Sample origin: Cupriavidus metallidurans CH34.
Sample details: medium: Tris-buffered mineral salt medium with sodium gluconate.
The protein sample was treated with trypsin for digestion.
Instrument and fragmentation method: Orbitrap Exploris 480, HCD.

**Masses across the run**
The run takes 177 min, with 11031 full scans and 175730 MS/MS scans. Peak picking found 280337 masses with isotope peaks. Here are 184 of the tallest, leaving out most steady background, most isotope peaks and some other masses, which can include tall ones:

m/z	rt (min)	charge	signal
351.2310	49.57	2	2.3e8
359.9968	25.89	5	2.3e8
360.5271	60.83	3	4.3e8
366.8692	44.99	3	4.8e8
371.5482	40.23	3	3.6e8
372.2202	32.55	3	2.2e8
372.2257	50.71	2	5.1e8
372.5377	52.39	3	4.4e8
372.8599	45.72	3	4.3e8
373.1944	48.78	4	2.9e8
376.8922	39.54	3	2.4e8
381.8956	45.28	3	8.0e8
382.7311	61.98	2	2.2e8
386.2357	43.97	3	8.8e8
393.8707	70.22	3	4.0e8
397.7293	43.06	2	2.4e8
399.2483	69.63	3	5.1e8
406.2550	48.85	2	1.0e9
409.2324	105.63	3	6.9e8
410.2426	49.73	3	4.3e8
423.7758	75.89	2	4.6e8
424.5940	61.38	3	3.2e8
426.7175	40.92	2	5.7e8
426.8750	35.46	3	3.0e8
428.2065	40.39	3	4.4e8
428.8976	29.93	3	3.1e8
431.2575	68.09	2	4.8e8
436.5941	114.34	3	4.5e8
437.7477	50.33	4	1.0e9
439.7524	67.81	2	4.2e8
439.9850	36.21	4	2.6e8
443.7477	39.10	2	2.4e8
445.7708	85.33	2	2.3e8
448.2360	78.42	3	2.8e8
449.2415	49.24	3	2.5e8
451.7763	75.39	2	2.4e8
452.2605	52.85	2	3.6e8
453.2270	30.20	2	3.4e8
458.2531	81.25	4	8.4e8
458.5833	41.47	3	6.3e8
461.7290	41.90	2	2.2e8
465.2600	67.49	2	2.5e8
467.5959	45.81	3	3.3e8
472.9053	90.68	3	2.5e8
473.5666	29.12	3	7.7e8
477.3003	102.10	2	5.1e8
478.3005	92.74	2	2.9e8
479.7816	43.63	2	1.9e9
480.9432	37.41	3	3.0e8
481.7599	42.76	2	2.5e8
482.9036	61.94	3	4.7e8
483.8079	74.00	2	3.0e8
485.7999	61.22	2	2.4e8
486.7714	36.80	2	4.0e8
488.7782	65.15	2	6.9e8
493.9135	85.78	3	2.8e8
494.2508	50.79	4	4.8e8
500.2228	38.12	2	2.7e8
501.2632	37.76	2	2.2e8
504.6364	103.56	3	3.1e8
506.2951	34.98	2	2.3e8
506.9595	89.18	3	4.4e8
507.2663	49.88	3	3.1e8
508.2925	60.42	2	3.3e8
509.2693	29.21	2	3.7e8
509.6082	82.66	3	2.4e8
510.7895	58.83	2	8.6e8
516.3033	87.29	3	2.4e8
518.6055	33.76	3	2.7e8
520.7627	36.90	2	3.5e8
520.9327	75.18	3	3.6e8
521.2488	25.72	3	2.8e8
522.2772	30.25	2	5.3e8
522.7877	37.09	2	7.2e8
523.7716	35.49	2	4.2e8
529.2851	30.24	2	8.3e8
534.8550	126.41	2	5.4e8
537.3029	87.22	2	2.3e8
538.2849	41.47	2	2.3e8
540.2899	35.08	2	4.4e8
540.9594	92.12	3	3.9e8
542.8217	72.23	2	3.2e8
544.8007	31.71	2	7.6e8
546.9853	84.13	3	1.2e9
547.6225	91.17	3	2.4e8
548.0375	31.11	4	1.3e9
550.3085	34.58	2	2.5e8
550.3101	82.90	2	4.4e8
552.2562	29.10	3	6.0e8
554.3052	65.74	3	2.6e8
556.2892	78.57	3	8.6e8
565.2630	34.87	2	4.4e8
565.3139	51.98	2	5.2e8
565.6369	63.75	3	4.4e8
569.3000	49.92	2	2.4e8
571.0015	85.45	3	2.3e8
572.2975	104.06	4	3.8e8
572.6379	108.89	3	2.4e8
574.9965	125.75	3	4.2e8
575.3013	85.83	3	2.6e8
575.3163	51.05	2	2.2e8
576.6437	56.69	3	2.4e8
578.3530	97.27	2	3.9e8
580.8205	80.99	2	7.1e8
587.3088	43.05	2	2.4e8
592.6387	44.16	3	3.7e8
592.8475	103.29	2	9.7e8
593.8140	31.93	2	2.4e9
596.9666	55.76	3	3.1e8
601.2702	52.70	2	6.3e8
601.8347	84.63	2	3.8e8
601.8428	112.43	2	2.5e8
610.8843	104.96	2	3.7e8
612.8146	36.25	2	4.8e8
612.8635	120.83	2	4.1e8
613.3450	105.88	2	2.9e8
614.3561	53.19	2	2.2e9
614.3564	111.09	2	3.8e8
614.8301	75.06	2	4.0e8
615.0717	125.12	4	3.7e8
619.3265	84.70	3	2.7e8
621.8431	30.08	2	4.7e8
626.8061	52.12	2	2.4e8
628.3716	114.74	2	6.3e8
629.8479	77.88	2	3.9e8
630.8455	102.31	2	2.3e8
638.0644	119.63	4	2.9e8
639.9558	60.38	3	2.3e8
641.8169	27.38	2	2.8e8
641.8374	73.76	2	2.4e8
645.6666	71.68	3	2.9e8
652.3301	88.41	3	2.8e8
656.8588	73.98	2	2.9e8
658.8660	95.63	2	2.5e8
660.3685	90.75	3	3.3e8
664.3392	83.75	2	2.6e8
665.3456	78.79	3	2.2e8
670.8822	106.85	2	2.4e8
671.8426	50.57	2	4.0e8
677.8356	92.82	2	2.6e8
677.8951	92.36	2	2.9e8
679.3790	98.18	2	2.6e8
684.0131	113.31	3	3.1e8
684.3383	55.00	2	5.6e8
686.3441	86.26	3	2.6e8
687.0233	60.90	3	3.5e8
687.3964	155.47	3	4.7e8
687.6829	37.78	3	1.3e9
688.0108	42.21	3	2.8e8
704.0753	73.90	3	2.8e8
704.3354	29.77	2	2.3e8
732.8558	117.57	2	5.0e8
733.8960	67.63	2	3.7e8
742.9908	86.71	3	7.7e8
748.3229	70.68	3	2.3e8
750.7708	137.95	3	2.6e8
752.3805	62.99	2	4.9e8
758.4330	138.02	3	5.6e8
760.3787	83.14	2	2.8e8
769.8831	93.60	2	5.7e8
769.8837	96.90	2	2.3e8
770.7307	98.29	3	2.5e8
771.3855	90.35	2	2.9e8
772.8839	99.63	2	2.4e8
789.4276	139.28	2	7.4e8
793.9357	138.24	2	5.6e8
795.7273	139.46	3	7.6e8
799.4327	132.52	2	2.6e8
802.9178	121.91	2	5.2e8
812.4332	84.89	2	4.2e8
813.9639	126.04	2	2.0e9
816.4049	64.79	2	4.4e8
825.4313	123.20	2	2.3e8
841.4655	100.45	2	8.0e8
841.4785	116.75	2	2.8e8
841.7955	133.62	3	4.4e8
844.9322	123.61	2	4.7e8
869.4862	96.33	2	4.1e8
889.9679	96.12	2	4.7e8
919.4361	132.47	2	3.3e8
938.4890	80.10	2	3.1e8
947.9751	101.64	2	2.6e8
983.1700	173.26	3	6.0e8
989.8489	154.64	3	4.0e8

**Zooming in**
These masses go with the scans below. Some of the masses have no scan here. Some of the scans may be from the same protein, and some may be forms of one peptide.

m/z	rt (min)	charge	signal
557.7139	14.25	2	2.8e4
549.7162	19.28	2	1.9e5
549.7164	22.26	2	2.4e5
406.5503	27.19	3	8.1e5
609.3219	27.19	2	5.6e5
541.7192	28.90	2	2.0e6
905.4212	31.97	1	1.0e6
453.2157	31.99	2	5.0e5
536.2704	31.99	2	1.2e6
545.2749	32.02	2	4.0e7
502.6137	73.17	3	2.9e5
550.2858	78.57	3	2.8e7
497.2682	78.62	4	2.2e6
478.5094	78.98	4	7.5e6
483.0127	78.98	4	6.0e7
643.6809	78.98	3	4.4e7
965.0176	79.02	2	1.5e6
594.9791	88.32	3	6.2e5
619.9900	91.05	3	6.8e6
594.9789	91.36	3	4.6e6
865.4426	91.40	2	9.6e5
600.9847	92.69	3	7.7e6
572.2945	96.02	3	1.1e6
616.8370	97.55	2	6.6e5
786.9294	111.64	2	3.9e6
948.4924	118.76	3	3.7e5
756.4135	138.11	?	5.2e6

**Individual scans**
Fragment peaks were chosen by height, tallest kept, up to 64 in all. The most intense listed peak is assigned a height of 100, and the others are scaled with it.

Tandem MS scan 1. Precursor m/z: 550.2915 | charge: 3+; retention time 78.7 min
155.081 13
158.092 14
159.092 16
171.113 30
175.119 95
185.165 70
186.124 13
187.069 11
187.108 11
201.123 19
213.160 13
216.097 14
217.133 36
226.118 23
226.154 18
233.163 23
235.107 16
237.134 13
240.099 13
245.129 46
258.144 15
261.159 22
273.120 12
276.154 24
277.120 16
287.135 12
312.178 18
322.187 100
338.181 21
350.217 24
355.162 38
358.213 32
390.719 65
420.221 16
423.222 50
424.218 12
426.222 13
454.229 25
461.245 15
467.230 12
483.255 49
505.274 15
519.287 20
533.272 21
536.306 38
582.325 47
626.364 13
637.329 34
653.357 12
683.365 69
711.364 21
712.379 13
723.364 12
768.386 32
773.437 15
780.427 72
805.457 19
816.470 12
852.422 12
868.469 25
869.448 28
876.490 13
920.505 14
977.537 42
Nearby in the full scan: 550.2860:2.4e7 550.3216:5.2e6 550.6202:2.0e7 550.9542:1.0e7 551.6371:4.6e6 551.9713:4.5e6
Sequences that fit:
#1 KPGAEVEGTPFLFEK | 99%
Fragment matches: 780.427 -> y6, 390.719 -> y6++, 423.222 -> y3, 483.255 -> b5, 582.325 -> b6, 355.162 -> int PGAE, 536.306 -> y4, 358.213 -> int PFL, 768.386 -> b8, 454.229 -> int PGAEV, 276.154 -> y2, 226.118 -> int PGA, 711.364 -> b7, 226.154 -> b2, 258.144 -> y2-H2O

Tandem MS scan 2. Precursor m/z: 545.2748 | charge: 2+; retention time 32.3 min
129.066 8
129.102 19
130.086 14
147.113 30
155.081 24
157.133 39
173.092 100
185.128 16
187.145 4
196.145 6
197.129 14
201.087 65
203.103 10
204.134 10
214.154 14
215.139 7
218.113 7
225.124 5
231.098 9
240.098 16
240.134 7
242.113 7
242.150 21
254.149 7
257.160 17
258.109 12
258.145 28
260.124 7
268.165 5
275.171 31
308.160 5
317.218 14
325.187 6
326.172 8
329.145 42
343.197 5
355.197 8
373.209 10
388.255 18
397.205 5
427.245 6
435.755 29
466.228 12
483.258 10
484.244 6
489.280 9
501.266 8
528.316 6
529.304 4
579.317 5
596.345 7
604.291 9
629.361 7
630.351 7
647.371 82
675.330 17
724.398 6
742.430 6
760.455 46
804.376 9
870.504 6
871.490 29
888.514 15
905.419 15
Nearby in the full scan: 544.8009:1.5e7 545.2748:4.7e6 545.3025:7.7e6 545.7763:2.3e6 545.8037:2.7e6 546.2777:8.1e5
Sequences that fit:
#1 ALTEADGDLGK | 99%
Fragment matches: 157.133 -> a2, 147.113 -> y1, 129.102 -> y1-H2O, 675.330 -> y7, 185.128 -> b2, 905.419 -> y9, 317.218 -> y3, 130.086 -> y1-NH3, 204.134 -> y2, 804.376 -> y8, 604.291 -> y6, 397.205 -> b4-H2O, 268.165 -> b3-H2O

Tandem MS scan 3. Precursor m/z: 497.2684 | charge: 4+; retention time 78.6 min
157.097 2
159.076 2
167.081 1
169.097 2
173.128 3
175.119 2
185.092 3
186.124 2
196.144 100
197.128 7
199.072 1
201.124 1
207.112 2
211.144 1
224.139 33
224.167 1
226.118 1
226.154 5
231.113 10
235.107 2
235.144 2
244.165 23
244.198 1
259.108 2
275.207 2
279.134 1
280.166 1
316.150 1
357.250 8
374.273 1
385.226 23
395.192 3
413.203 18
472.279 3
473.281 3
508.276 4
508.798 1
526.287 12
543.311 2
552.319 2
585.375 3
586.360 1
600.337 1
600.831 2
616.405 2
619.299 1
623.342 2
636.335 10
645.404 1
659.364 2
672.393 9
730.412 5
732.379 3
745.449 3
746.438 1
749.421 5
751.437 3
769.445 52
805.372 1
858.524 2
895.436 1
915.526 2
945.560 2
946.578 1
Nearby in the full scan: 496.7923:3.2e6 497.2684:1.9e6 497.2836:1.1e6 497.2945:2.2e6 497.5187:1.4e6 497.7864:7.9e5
Sequences that fit:
#1 K[Carbamidomethyl]ALTEADGDLGKAEELLR | 25%
#2 [Carbamidomethyl]-KALTEADGDLGKAEELLR | 10%
#3 something unlisted | 65%
Positional isomers that this scan does not fully resolve.
Fragment matches, taking the likeliest candidate: 413.203 -> b8-H2O++, 730.412 -> y6, 175.119 -> y1, 659.364 -> y5, 600.831 -> y11++, 915.526 -> y8, 600.337 -> b5

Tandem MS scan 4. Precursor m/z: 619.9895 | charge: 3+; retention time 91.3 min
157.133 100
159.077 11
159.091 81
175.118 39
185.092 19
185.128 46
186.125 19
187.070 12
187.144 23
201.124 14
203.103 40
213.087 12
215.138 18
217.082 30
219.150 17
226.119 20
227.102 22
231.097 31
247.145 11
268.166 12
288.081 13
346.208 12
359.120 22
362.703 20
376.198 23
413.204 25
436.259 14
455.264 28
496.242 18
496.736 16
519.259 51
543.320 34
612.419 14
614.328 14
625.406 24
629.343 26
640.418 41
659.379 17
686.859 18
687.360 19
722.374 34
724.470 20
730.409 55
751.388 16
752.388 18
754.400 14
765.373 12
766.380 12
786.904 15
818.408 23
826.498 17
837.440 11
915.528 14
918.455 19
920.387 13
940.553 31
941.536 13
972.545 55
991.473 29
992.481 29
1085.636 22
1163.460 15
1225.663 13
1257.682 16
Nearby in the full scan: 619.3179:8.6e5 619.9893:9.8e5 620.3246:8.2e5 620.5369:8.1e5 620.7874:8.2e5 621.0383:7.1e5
Compared with scan 2, the neutral mass is about 768.41 Da heavier. Recurring here: that scan's b2. Moved by the same mass: that scan's y1 to 915.528 (y7 here), y2 to 972.545 (y8 here), y3 to 1085.636 (y9 here).
Sequences that fit:
#1 ALTEADGDLGK[Carbamidomethyl]AEELLR | 90%
Fragment matches: 157.133 -> a2, 972.545 -> y8, 730.409 -> y6, 185.128 -> b2, 175.118 -> y1, 722.374 -> y13++, 543.320 -> y9++, 629.343 -> y11++, 1085.636 -> y9, 359.120 -> int ADGD, 687.360 -> y12++ isotope, 686.859 -> y12++, 659.379 -> y5, 1257.682 -> y11, 786.904 -> y14++, 915.528 -> y7, 288.081 -> int DGD, 268.166 -> b3-H2O

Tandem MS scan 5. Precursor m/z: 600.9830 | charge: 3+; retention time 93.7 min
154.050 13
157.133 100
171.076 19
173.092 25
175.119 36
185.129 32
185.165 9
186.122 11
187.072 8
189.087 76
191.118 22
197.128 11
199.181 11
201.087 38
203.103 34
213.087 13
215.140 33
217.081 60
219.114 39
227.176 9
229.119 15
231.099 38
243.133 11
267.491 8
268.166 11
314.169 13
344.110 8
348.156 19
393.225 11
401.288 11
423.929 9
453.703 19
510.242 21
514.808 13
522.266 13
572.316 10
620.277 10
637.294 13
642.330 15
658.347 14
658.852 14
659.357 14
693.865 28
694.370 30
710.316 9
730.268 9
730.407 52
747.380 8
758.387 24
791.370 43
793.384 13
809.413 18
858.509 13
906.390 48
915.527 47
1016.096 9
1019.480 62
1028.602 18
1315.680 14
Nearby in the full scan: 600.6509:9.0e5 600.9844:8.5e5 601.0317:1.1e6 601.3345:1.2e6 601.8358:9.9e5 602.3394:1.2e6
Compared with scan 4, the neutral mass is about 57.02 Da lighter. Shared peaks include scan 4's b2, y1 and y6. Moved by the same mass, divided by the ion's charge: scan 4's y7 to 858.509, y8 to 915.527, y9 to 1028.602, y9++ to 514.808, y12++ to 658.347.
Sequences that fit:
#1 ALTEADGDLGKAEELLR | 99%
Fragment matches: 157.133 -> a2, 730.407 -> y6, 915.527 -> y8, 175.119 -> y1, 185.129 -> b2, 694.370 -> y13++ isotope, 693.865 -> y13++, 758.387 -> y14++, 1028.602 -> y9, 1315.680 -> y12, 659.357 -> y12++ 2nd isotope, 658.852 -> y12++ isotope, 658.347 -> y12++, 858.509 -> y7, 514.808 -> y9++, 268.166 -> b3-H2O, 401.288 -> y3, 572.316 -> y10++

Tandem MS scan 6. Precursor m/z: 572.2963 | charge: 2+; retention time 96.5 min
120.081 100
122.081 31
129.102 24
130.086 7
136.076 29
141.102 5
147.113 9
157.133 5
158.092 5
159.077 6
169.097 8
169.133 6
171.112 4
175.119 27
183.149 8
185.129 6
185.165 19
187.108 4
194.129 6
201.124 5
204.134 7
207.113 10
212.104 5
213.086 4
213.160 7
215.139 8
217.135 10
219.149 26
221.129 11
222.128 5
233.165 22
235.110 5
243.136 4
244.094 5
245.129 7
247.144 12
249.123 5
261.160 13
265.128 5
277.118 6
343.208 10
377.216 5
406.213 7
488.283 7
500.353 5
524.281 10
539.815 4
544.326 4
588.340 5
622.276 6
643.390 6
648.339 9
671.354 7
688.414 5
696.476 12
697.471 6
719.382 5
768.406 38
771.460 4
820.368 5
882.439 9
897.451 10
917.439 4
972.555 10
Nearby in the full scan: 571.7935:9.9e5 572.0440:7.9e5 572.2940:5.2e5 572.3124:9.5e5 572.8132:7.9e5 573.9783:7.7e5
Sequences that fit:
#1 VFEPFFTTR | 95%
Fragment matches: 120.081 -> imm F, 768.406 -> y6, 175.119 -> y1, 219.149 -> a2, 247.144 -> b2, 897.451 -> y7, 524.281 -> y4, 671.354 -> y5, 158.092 -> y1-NH3, 377.216 -> y3

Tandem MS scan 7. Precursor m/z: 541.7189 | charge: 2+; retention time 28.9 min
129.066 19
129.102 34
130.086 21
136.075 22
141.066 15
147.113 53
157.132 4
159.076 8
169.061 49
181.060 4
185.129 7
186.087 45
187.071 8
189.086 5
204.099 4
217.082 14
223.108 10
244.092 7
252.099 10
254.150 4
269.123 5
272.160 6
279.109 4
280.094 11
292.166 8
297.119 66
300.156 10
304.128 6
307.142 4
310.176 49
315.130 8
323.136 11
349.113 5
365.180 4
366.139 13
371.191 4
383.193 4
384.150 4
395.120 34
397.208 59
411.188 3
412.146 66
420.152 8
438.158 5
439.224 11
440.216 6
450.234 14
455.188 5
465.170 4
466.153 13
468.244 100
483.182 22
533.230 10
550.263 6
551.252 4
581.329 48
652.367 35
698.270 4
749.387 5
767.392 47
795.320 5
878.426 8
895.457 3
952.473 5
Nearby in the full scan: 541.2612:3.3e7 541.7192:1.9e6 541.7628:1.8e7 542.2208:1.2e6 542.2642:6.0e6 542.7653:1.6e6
Sequences that fit:
#1 TDAPMMEC[Carbamidomethyl]K | 90%
Fragment matches: 147.113 -> y1, 129.102 -> y1-H2O, 130.086 -> y1-NH3, 217.082 -> b2, 795.320 -> y6, 189.086 -> a2, 698.270 -> y5, 307.142 -> y2

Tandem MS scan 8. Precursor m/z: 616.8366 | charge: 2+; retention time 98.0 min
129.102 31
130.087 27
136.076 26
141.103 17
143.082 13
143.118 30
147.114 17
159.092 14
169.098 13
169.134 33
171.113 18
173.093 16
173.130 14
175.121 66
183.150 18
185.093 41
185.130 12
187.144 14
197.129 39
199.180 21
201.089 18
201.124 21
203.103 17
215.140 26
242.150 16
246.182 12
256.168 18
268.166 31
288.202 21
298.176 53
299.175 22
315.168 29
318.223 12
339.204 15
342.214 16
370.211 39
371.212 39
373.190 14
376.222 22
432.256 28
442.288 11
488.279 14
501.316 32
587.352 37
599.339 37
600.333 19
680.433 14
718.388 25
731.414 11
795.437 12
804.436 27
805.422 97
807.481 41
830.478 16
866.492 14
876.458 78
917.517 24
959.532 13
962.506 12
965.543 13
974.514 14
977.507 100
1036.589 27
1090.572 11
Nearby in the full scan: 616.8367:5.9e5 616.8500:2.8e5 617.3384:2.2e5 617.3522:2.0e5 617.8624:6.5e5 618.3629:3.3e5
Sequences that fit:
#1 AAITASMVAELR | 99%
Fragment matches: 977.507 -> y9, 805.422 -> y7, 876.458 -> y8, 175.121 -> y1, 587.352 -> y5, 718.388 -> y6, 288.202 -> y2, 256.168 -> b3, 339.204 -> b4-H2O, 488.279 -> y4, 143.082 -> b2, 1090.572 -> y10

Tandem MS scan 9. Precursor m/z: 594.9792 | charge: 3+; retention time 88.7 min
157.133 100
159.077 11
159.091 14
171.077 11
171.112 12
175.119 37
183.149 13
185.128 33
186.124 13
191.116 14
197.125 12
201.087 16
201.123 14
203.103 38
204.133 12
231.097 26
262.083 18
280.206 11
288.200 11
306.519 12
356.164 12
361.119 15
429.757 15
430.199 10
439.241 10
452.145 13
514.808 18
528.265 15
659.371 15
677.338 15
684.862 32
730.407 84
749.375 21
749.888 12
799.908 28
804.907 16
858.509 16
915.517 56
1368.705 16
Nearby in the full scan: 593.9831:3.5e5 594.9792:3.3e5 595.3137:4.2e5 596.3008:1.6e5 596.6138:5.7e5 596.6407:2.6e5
Sequences that fit:
#1 ALTEAD[Dehydrated]GDLGKAEELLR | 45%
#2 ALTEADGD[Dehydrated]LGKAEELLR | 40%
#3 something unlisted | 15%
Positional isomers that this scan does not fully resolve.
Fragment matches, taking the likeliest candidate: 157.133 -> a2, 730.407 -> y6, 915.517 -> y8, 203.103 -> int TE-CO, 175.119 -> y1, 185.128 -> b2, 684.862 -> y13++, 799.908 -> y15++, 231.097 -> int TE, 749.375 -> y14++, 514.808 -> y9++, 201.087 -> int EA, 1368.705 -> y13, 858.509 -> y7, 804.907 -> b16++, 429.757 -> y7++, 659.371 -> y5, 186.124 -> int GK, 171.112 -> int LG, 288.200 -> y2

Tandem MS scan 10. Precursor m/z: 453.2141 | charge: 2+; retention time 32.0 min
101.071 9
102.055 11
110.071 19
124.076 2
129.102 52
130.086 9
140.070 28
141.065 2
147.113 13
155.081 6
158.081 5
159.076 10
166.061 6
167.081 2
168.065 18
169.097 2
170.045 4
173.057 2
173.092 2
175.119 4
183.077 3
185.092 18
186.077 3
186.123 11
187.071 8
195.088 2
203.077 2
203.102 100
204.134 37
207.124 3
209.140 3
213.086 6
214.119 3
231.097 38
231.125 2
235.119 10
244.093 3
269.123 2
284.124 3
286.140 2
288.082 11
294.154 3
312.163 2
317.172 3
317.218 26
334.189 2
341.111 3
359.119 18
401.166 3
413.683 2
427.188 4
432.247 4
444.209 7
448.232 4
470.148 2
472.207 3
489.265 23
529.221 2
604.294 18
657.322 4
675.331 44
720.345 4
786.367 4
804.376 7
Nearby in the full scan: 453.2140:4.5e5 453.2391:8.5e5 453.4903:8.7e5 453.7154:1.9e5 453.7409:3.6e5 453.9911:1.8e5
Compared with scan 2, this peptide measures about 184.12 Da lighter. Recurring here: that scan's y1, y2, y3, y6, y7 and y8.
Sequences that fit:
#1 TEADGDLGK | 99%
Fragment matches: 203.102 -> a2, 129.102 -> y1-H2O, 675.331 -> y7, 231.097 -> b2, 204.134 -> y2, 317.218 -> y3, 489.265 -> y5, 604.294 -> y6, 359.119 -> int ADGD, 147.113 -> y1, 102.055 -> imm E, 186.123 -> y2-H2O, 288.082 -> int DGD, 159.076 -> int AD-CO, 130.086 -> y1-NH3, 187.071 -> int AD, 804.376 -> y8, 444.209 -> precursor-H2O++, 213.086 -> b2-H2O, 786.367 -> y8-H2O, 657.322 -> y7-H2O, 432.247 -> y4, 244.093 -> int ADG, 401.166 -> int DGDL, 284.124 -> b3-H2O, 173.057 -> int DG, 286.140 -> int GDL

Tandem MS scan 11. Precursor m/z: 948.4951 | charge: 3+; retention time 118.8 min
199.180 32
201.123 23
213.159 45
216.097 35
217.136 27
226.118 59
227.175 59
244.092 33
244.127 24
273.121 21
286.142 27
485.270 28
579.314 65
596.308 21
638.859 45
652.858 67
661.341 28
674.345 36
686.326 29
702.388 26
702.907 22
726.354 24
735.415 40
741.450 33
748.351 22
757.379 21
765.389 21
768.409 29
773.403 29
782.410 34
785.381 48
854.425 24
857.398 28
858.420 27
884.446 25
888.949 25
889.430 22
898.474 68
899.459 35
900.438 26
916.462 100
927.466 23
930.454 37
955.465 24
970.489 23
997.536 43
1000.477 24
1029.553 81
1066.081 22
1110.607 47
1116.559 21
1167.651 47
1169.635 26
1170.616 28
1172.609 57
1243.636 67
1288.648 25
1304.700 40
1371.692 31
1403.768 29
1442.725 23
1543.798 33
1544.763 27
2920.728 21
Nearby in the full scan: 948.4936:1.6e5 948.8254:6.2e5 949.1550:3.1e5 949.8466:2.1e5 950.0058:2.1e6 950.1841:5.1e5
Sequences that fit:
#1 VSGLSQSNGVITGVTAQDVIGGETFHLR with an M+1 precursor | 60%
#2 VSGLSQSN[Deamidated]GVITGVTAQDVIGGETFHLR | 30%
#3 something unlisted | 10%
The extra dalton could be deamidation or an isotope peak.
Fragment matches, taking the likeliest candidate: 916.462 -> y8, 1029.553 -> y9, 1243.636 -> y11, 226.118 -> b3-H2O, 785.381 -> y6-NH3, 1110.607 -> y10-H2O, 1543.798 -> y14, 244.092 -> int GGE, 1371.692 -> y12, 244.127 -> b3, 1442.725 -> y13

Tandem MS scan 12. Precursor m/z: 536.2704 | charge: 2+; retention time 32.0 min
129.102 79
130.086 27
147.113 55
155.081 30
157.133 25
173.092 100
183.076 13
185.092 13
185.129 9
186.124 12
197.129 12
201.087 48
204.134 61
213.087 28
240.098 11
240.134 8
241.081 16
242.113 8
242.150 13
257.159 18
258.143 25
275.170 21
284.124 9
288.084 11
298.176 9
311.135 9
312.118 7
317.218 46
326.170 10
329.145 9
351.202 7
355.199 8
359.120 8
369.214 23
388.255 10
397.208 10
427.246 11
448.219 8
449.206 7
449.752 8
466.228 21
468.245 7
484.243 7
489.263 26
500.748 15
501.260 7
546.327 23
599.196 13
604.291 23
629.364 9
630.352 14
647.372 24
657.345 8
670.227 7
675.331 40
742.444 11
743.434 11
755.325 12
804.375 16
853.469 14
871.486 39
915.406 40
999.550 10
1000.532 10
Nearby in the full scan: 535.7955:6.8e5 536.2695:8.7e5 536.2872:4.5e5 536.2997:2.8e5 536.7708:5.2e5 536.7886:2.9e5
Compared with scan 2, the neutral mass is about 18.01 Da lighter. Shared peaks include scan 2's b2, y1, y2, y3, y6, y7 and y8.
Sequences that fit:
#1 ALT[Dehydrated]EADGDLGK | 90%
Fragment matches: 129.102 -> y1-H2O, 204.134 -> y2, 147.113 -> y1, 317.218 -> y3, 675.331 -> y7, 130.086 -> y1-NH3, 489.263 -> y5, 157.133 -> a2, 604.291 -> y6, 369.214 -> a4, 804.375 -> y8, 500.748 -> y10++, 186.124 -> y2-H2O, 755.325 -> b8, 288.084 -> int DGD, 326.170 -> int LT[Dehydrated]E, 397.208 -> b4, 185.129 -> b2, 284.124 -> int T[Dehydrated]EA, 359.120 -> int ADGD, 468.245 -> b5

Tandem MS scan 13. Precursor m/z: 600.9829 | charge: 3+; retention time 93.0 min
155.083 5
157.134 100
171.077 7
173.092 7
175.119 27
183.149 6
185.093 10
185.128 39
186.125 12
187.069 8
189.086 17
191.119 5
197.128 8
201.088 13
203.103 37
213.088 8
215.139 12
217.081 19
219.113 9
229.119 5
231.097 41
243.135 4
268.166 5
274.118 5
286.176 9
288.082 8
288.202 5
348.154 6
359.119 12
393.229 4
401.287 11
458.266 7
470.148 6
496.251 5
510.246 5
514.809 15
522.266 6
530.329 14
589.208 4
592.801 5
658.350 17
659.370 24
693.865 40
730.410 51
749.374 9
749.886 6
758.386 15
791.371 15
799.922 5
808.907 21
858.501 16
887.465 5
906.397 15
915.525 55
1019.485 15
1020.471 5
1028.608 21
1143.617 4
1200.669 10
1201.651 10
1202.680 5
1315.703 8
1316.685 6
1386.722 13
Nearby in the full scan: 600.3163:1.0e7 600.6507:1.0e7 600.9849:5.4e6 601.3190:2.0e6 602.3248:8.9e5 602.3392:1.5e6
The same precursor as scan 5. Recurring here: that scan's y6, y7, y8, y9, y9++, y12++, y13++ and y14++.
Sequences that fit:
#1 ALTEADGDLGKAEELLR | 99%
Fragment matches: 157.134 -> a2, 915.525 -> y8, 730.410 -> y6, 231.097 -> int TE, 693.865 -> y13++, 185.128 -> b2, 203.103 -> int TE-CO, 175.119 -> y1, 659.370 -> y5, 1028.608 -> y9, 808.907 -> y15++, 658.350 -> y12++, 858.501 -> y7, 758.386 -> y14++, 514.809 -> y9++, 530.329 -> y4, 201.088 -> int EA, 1386.722 -> y13, 186.125 -> int GK, 359.119 -> int ADGD, 215.139 -> int LT, 401.287 -> y3, 1200.669 -> y11, 749.374 -> y14-H2O++, 286.176 -> b3, 288.082 -> int DGD, 213.088 -> int TE-H2O, 197.128 -> int LT-H2O, 187.069 -> int AD, 173.092 -> int EA-CO, 458.266 -> y8++, 288.202 -> y2, 229.119 -> int DL, 268.166 -> b3-H2O, 243.135 -> int EL

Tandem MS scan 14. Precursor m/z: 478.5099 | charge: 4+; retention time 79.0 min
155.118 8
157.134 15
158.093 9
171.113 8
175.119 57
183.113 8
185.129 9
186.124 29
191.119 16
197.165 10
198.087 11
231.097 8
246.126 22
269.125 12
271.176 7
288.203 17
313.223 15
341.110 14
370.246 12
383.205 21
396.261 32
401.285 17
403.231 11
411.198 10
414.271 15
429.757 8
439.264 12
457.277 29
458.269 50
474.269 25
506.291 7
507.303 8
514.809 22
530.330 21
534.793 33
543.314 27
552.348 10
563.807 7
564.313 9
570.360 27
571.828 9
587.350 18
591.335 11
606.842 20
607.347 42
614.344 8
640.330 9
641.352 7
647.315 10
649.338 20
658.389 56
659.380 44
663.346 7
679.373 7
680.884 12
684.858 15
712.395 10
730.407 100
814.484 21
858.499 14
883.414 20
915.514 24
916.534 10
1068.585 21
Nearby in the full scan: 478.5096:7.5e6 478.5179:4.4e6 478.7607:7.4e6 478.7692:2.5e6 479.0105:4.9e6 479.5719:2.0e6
Sequences that fit:
#1 KALTEAD[Dehydrated]GDLGKAEELLR | 45%
#2 KALTEADGD[Dehydrated]LGKAEELLR | 45%
Positional isomers that this scan does not fully resolve.
Fragment matches, taking the likeliest candidate: 730.407 -> y6, 175.119 -> y1, 458.269 -> y8++, 659.380 -> y5, 396.261 -> b4-H2O, 186.124 -> int GK, 543.314 -> b5, 915.514 -> y8, 514.809 -> y9++, 530.330 -> y4, 883.414 -> b9, 649.338 -> y12++, 401.285 -> y3, 288.203 -> y2, 313.223 -> b3, 157.134 -> int AL-CO, 414.271 -> b4, 684.858 -> y13++, 341.110 -> int AD[Dehydrated]GD, 858.499 -> y7, 370.246 -> int LGKA, 712.395 -> y6-H2O, 640.330 -> y12-H2O++, 158.093 -> y1-NH3, 564.313 -> y10-NH3++ isotope, 185.129 -> int AL, 429.757 -> y7++, 183.113 -> b2-NH3, 171.113 -> int LG, 614.344 -> b6, 231.097 -> int TE, 563.807 -> y10-NH3++, 271.176 -> y2-NH3, 506.291 -> y9-NH3++

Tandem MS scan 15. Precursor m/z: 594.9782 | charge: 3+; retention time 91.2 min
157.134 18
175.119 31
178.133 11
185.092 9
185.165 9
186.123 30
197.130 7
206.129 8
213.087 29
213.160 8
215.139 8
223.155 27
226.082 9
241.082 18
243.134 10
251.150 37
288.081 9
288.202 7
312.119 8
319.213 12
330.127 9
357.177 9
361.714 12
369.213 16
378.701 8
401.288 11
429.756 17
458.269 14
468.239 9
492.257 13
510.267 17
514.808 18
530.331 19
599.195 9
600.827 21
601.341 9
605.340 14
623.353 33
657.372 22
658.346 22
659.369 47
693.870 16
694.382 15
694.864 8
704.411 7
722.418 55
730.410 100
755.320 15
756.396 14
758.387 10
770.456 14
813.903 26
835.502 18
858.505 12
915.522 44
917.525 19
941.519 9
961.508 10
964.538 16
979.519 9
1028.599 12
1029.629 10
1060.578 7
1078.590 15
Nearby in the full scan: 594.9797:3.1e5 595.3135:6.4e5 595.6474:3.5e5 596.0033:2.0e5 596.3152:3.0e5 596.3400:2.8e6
Relative to scan 13, this peptide measures about 18.01 Da lighter. Shared peaks include that scan's y7, y8, y8++, y9, y9++, y12++, y13++ and y14++.
Sequences that fit:
#1 ALT[Dehydrated]EADGDLGKAEELLR | 85%
#2 something unlisted | 15%
Fragment matches: 730.410 -> y6, 659.369 -> y5, 915.522 -> y8, 175.119 -> y1, 658.346 -> y12++, 600.827 -> y11++, 530.331 -> y4, 514.808 -> y9++, 157.134 -> a2, 429.756 -> y7++, 693.870 -> y13++, 755.320 -> b8, 458.269 -> y8++, 858.505 -> y7, 1028.599 -> y9, 401.288 -> y3, 758.387 -> y14++, 288.081 -> int DGD, 468.239 -> b5, 330.127 -> int AEE, 312.119 -> int AEE-H2O, 288.202 -> y2

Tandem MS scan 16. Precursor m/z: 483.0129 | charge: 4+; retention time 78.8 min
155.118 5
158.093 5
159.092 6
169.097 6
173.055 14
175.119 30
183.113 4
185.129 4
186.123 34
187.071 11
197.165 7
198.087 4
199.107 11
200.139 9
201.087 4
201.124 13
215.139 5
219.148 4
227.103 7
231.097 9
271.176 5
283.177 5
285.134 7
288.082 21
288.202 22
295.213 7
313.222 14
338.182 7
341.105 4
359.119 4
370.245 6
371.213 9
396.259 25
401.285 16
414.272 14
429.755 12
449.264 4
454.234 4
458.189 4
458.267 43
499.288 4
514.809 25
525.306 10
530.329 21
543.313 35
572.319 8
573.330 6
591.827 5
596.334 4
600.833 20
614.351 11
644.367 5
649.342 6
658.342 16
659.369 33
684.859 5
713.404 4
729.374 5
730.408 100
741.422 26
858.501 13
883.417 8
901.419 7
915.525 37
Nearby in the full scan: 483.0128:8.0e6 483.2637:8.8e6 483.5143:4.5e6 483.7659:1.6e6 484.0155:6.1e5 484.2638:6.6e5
Against scan 4, the neutral mass is about 71.08 Da heavier. Recurring here: that scan's y1, y5 and y6.
Sequences that fit:
#1 KALTEADGDLGKAEELLR | 99%
Fragment matches: 730.408 -> y6, 458.267 -> y8++, 915.525 -> y8, 543.313 -> b5, 186.123 -> int GK, 659.369 -> y5, 175.119 -> y1, 396.259 -> b4-H2O, 514.809 -> y9++, 288.202 -> y2, 530.329 -> y4, 288.082 -> int DGD, 600.833 -> y11++, 658.342 -> y12++, 401.285 -> y3, 173.055 -> int DG, 414.272 -> b4, 313.222 -> b3, 858.501 -> y7, 429.755 -> y7++, 187.071 -> int AD, 614.351 -> b6, 525.306 -> b5-H2O, 200.139 -> b2, 231.097 -> int TE, 572.319 -> y10++, 883.417 -> b9-H2O, 295.213 -> b3-H2O, 901.419 -> b9, 370.245 -> int LGKA, 649.342 -> y12-H2O++, 271.176 -> y2-NH3, 729.374 -> b7, 591.827 -> y11-H2O++, 215.139 -> int LT, 158.093 -> y1-NH3, 684.859 -> y13-H2O++, 183.113 -> b2-NH3, 449.264 -> y8-H2O++, 596.334 -> b6-H2O, 359.119 -> int ADGD, 185.129 -> int AL, 201.087 -> int EA

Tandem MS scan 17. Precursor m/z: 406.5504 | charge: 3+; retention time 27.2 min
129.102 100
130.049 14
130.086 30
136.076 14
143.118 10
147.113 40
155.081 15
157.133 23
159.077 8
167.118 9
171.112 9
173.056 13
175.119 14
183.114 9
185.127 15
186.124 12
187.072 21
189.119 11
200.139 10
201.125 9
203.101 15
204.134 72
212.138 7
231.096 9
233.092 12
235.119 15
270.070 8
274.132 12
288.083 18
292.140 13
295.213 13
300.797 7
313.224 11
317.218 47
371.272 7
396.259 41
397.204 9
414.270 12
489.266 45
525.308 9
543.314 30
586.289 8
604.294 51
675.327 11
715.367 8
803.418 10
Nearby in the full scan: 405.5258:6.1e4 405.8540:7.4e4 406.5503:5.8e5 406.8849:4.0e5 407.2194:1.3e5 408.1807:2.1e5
Relative to scan 2, the neutral mass is about 128.09 Da heavier. The peaks in common include scan 2's y1, y2, y3, y6 and y7. Moved by the same mass: scan 2's b2 to 313.224 (b3 here).
Sequences that fit:
#1 KALTEADGDLGK | 99%
Fragment matches: 129.102 -> y1-H2O, 204.134 -> y2, 604.294 -> y6, 317.218 -> y3, 489.266 -> y5, 396.259 -> b4-H2O, 147.113 -> y1, 130.086 -> y1-NH3, 543.314 -> b5, 157.133 -> int AL-CO, 187.072 -> int AD, 288.083 -> int DGD, 203.101 -> int TE-CO, 185.127 -> int AL, 173.056 -> int DG, 295.213 -> b3-H2O, 414.270 -> b4, 186.124 -> y2-H2O, 313.224 -> b3, 675.327 -> y7, 143.118 -> int LG-CO, 200.139 -> b2, 183.114 -> b2-NH3, 171.112 -> int LG, 231.096 -> int TE, 159.077 -> int AD-CO

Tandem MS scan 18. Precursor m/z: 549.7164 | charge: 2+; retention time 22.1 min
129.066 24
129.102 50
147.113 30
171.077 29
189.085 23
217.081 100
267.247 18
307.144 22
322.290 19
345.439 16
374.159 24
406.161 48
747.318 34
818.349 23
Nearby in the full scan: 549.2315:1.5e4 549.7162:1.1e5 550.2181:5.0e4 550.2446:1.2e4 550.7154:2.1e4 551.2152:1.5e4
Compared with scan 7, this peptide measures about 16.00 Da heavier. The peaks in common include scan 7's b2, y1 and y2.
Sequences that fit:
#1 TDAPM[Oxidation]MEC[Carbamidomethyl]K | 75%
#2 TDAPMM[Oxidation]EC[Carbamidomethyl]K | 25%
Positional isomers that this scan does not fully resolve.
Fragment matches, taking the likeliest candidate: 217.081 -> b2, 129.102 -> y1-H2O, 406.161 -> y6++, 747.318 -> y6-CH4SO, 147.113 -> y1, 374.159 -> y6-CH4SO++, 189.085 -> a2, 818.349 -> y7-CH4SO, 307.144 -> y2

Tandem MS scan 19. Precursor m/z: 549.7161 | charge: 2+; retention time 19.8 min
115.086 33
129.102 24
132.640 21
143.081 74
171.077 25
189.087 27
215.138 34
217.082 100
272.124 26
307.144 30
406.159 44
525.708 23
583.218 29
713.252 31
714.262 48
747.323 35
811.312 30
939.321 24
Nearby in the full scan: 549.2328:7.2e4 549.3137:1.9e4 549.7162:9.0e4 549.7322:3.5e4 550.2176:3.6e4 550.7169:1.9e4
Against scan 7, this peptide measures about 15.99 Da heavier. Recurring here: that scan's b2 and y2. Moved by the same mass: scan 7's y5 to 714.262, y6 to 811.312.
Sequences that fit:
#1 TDAPMM[Oxidation]EC[Carbamidomethyl]K | 90%
#2 TDAPM[Oxidation]MEC[Carbamidomethyl]K | 10%
Positional isomers that this scan does not fully resolve.
Fragment matches, taking the likeliest candidate: 217.082 -> b2, 714.262 -> y5, 406.159 -> y6++, 307.144 -> y2, 811.312 -> y6, 583.218 -> y4, 189.087 -> a2, 129.102 -> y1-H2O

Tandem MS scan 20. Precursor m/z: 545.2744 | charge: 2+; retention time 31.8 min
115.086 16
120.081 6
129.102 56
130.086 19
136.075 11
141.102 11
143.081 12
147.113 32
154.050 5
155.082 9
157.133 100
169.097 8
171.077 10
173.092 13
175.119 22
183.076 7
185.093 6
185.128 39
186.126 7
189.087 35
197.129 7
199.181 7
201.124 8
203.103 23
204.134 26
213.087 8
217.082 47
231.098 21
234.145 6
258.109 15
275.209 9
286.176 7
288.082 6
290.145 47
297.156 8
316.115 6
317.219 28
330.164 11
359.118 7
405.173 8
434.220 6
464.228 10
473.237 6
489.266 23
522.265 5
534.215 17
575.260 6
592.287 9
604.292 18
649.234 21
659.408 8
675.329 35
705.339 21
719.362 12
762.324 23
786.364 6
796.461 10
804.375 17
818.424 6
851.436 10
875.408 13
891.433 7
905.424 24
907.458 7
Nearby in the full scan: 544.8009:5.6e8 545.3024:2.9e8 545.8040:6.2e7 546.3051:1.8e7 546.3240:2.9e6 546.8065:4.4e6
The same precursor as scan 2 and at about the same time. Shared peaks include that scan's b2, y1, y2, y3, y6, y7, y8 and y9.
Sequences that fit:
#1 ALTEADGDLGK | 99%
Fragment matches: 157.133 -> a2, 129.102 -> y1-H2O, 185.128 -> b2, 675.329 -> y7, 147.113 -> y1, 317.219 -> y3, 204.134 -> y2, 905.424 -> y9, 489.266 -> y5, 130.086 -> y1-NH3, 604.292 -> y6, 804.375 -> y8, 286.176 -> b3, 359.118 -> int ADGD, 316.115 -> int EAD, 288.082 -> int DGD, 786.364 -> y8-H2O

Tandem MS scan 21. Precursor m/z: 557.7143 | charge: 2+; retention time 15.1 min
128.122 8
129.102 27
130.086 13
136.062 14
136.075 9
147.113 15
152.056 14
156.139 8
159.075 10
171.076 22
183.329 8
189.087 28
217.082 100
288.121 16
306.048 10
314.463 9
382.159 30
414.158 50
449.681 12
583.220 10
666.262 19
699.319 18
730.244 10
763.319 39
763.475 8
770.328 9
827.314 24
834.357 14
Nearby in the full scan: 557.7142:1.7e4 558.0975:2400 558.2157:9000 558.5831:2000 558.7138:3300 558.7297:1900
Compared with scan 19, this peptide measures about 16.00 Da heavier. The peaks in common include scan 19's b2 and y4. Moved by the same mass, divided by the ion's charge: scan 19's y5 to 730.244, y6 to 827.314, y6++ to 414.158.
Sequences that fit:
#1 TDAPM[Oxidation]M[Oxidation]EC[Carbamidomethyl]K | 99%
Fragment matches: 217.082 -> b2, 414.158 -> y6++, 382.159 -> y6-CH4SO++, 189.087 -> a2, 129.102 -> y1-H2O, 827.314 -> y6, 666.262 -> y5-CH4SO, 288.121 -> b3, 147.113 -> y1, 130.086 -> y1-NH3, 449.681 -> y7++, 730.244 -> y5, 583.220 -> y4

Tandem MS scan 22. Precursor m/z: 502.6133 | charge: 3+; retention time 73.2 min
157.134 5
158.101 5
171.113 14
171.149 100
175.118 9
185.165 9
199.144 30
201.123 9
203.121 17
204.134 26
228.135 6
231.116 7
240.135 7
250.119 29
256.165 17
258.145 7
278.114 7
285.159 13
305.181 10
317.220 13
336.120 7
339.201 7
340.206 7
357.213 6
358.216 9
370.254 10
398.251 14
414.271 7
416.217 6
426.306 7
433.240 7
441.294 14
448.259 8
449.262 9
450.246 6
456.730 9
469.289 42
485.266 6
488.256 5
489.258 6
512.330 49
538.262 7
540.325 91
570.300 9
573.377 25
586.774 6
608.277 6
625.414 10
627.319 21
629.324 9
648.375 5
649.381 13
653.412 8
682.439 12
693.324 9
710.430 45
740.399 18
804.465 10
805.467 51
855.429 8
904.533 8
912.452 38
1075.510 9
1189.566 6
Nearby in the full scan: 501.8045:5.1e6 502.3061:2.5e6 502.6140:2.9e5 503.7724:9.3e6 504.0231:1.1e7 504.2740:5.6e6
Sequences that fit: none found
Several fragments fit a peptide of similar m/z: VVGVTVMIGK [z=2] - 199.144 -> b2, 204.134 -> y2, 256.165 -> b3, 317.220 -> y3, 448.259 -> y4, 648.375 -> y6, 804.465 -> y8

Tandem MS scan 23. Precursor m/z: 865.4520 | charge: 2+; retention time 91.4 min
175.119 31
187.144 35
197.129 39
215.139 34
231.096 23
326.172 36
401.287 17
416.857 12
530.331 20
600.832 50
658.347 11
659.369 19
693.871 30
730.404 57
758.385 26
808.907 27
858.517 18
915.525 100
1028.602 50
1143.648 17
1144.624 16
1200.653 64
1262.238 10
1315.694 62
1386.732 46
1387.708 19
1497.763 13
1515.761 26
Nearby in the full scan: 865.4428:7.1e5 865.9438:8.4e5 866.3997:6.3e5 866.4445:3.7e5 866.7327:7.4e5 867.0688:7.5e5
Relative to scan 13, this peptide measures about 71.04 Da lighter. Recurring here: scan 13's y8, y9, y11, y12++, y13, y13++, y14++ and y15++. Moved by the same mass: scan 13's b3 to 215.139 (b2 here).
Sequences that fit:
#1 LTEADGDLGKAEELLR | 99%
Fragment matches: 915.525 -> y8, 1200.653 -> y11, 1315.694 -> y12, 730.404 -> y6, 600.832 -> y11++, 1028.602 -> y9, 1386.732 -> y13, 197.129 -> b2-H2O, 326.172 -> b3-H2O, 187.144 -> a2, 215.139 -> b2, 175.119 -> y1, 693.871 -> y13++, 808.907 -> y15++, 1515.761 -> y14, 758.385 -> y14++, 231.096 -> int TE, 530.331 -> y4, 659.369 -> y5, 858.517 -> y7, 1143.648 -> y10, 401.287 -> y3, 1497.763 -> y14-H2O, 658.347 -> y12++

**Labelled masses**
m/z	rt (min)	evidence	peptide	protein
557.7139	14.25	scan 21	TDAPM[Oxidation]M[Oxidation]EC[Carbamidomethyl]K	tsf
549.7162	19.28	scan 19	TDAPMM[Oxidation]EC[Carbamidomethyl]K (site uncertain)	tsf
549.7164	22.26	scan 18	TDAPM[Oxidation]MEC[Carbamidomethyl]K (site uncertain)	tsf
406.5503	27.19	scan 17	KALTEADGDLGK	tsf
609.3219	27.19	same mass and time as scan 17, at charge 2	KALTEADGDLGK	tsf
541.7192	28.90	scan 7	TDAPMMEC[Carbamidomethyl]K	tsf
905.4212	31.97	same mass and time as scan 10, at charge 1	TEADGDLGK	tsf
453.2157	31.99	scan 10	TEADGDLGK	tsf
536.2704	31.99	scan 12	ALT[Dehydrated]EADGDLGK	tsf
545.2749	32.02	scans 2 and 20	ALTEADGDLGK	tsf
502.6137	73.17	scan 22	unassigned	-
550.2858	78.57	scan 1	KPGAEVEGTPFLFEK	phcS
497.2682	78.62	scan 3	K[Carbamidomethyl]ALTEADGDLGKAEELLR (only a guess)	tsf, if the peptide is right
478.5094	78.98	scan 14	KALTEAD[Dehydrated]GDLGKAEELLR (site uncertain)	tsf
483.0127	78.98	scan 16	KALTEADGDLGKAEELLR	tsf
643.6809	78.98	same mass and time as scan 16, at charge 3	KALTEADGDLGKAEELLR	tsf
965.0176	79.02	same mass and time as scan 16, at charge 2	KALTEADGDLGKAEELLR	tsf
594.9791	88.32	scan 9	ALTEAD[Dehydrated]GDLGKAEELLR (site uncertain)	tsf
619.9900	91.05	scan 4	ALTEADGDLGK[Carbamidomethyl]AEELLR	tsf
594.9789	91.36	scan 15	ALT[Dehydrated]EADGDLGKAEELLR	tsf
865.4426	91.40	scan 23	LTEADGDLGKAEELLR	tsf
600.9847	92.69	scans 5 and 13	ALTEADGDLGKAEELLR	tsf
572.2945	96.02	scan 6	VFEPFFTTR	phcS
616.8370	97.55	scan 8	AAITASMVAELR	tsf
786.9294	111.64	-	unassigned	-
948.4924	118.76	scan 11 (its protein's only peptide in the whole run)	VSGLSQSNGVITGVTAQDVIGGETFHLR with an M+1 precursor (uncertain)	glpD (rests on one peptide)
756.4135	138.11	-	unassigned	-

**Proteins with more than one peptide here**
- Scans 1 and 6: 2 peptides of histidine kinase (phcS, Q1LJ52). These scans cover residues 306-320 and 410-418 of its 462 residues.
- Scans 2, 4, 5, 7, 8, 9, 10, 12, 13, 14, 15, 16, 17, 18, 19, 20, 21 and 23: 8 peptides of Elongation factor Ts (tsf, Q1LNF7). These scans cover residues 2-13 and 16-42 of its 292 residues. Scan 3 may belong here too.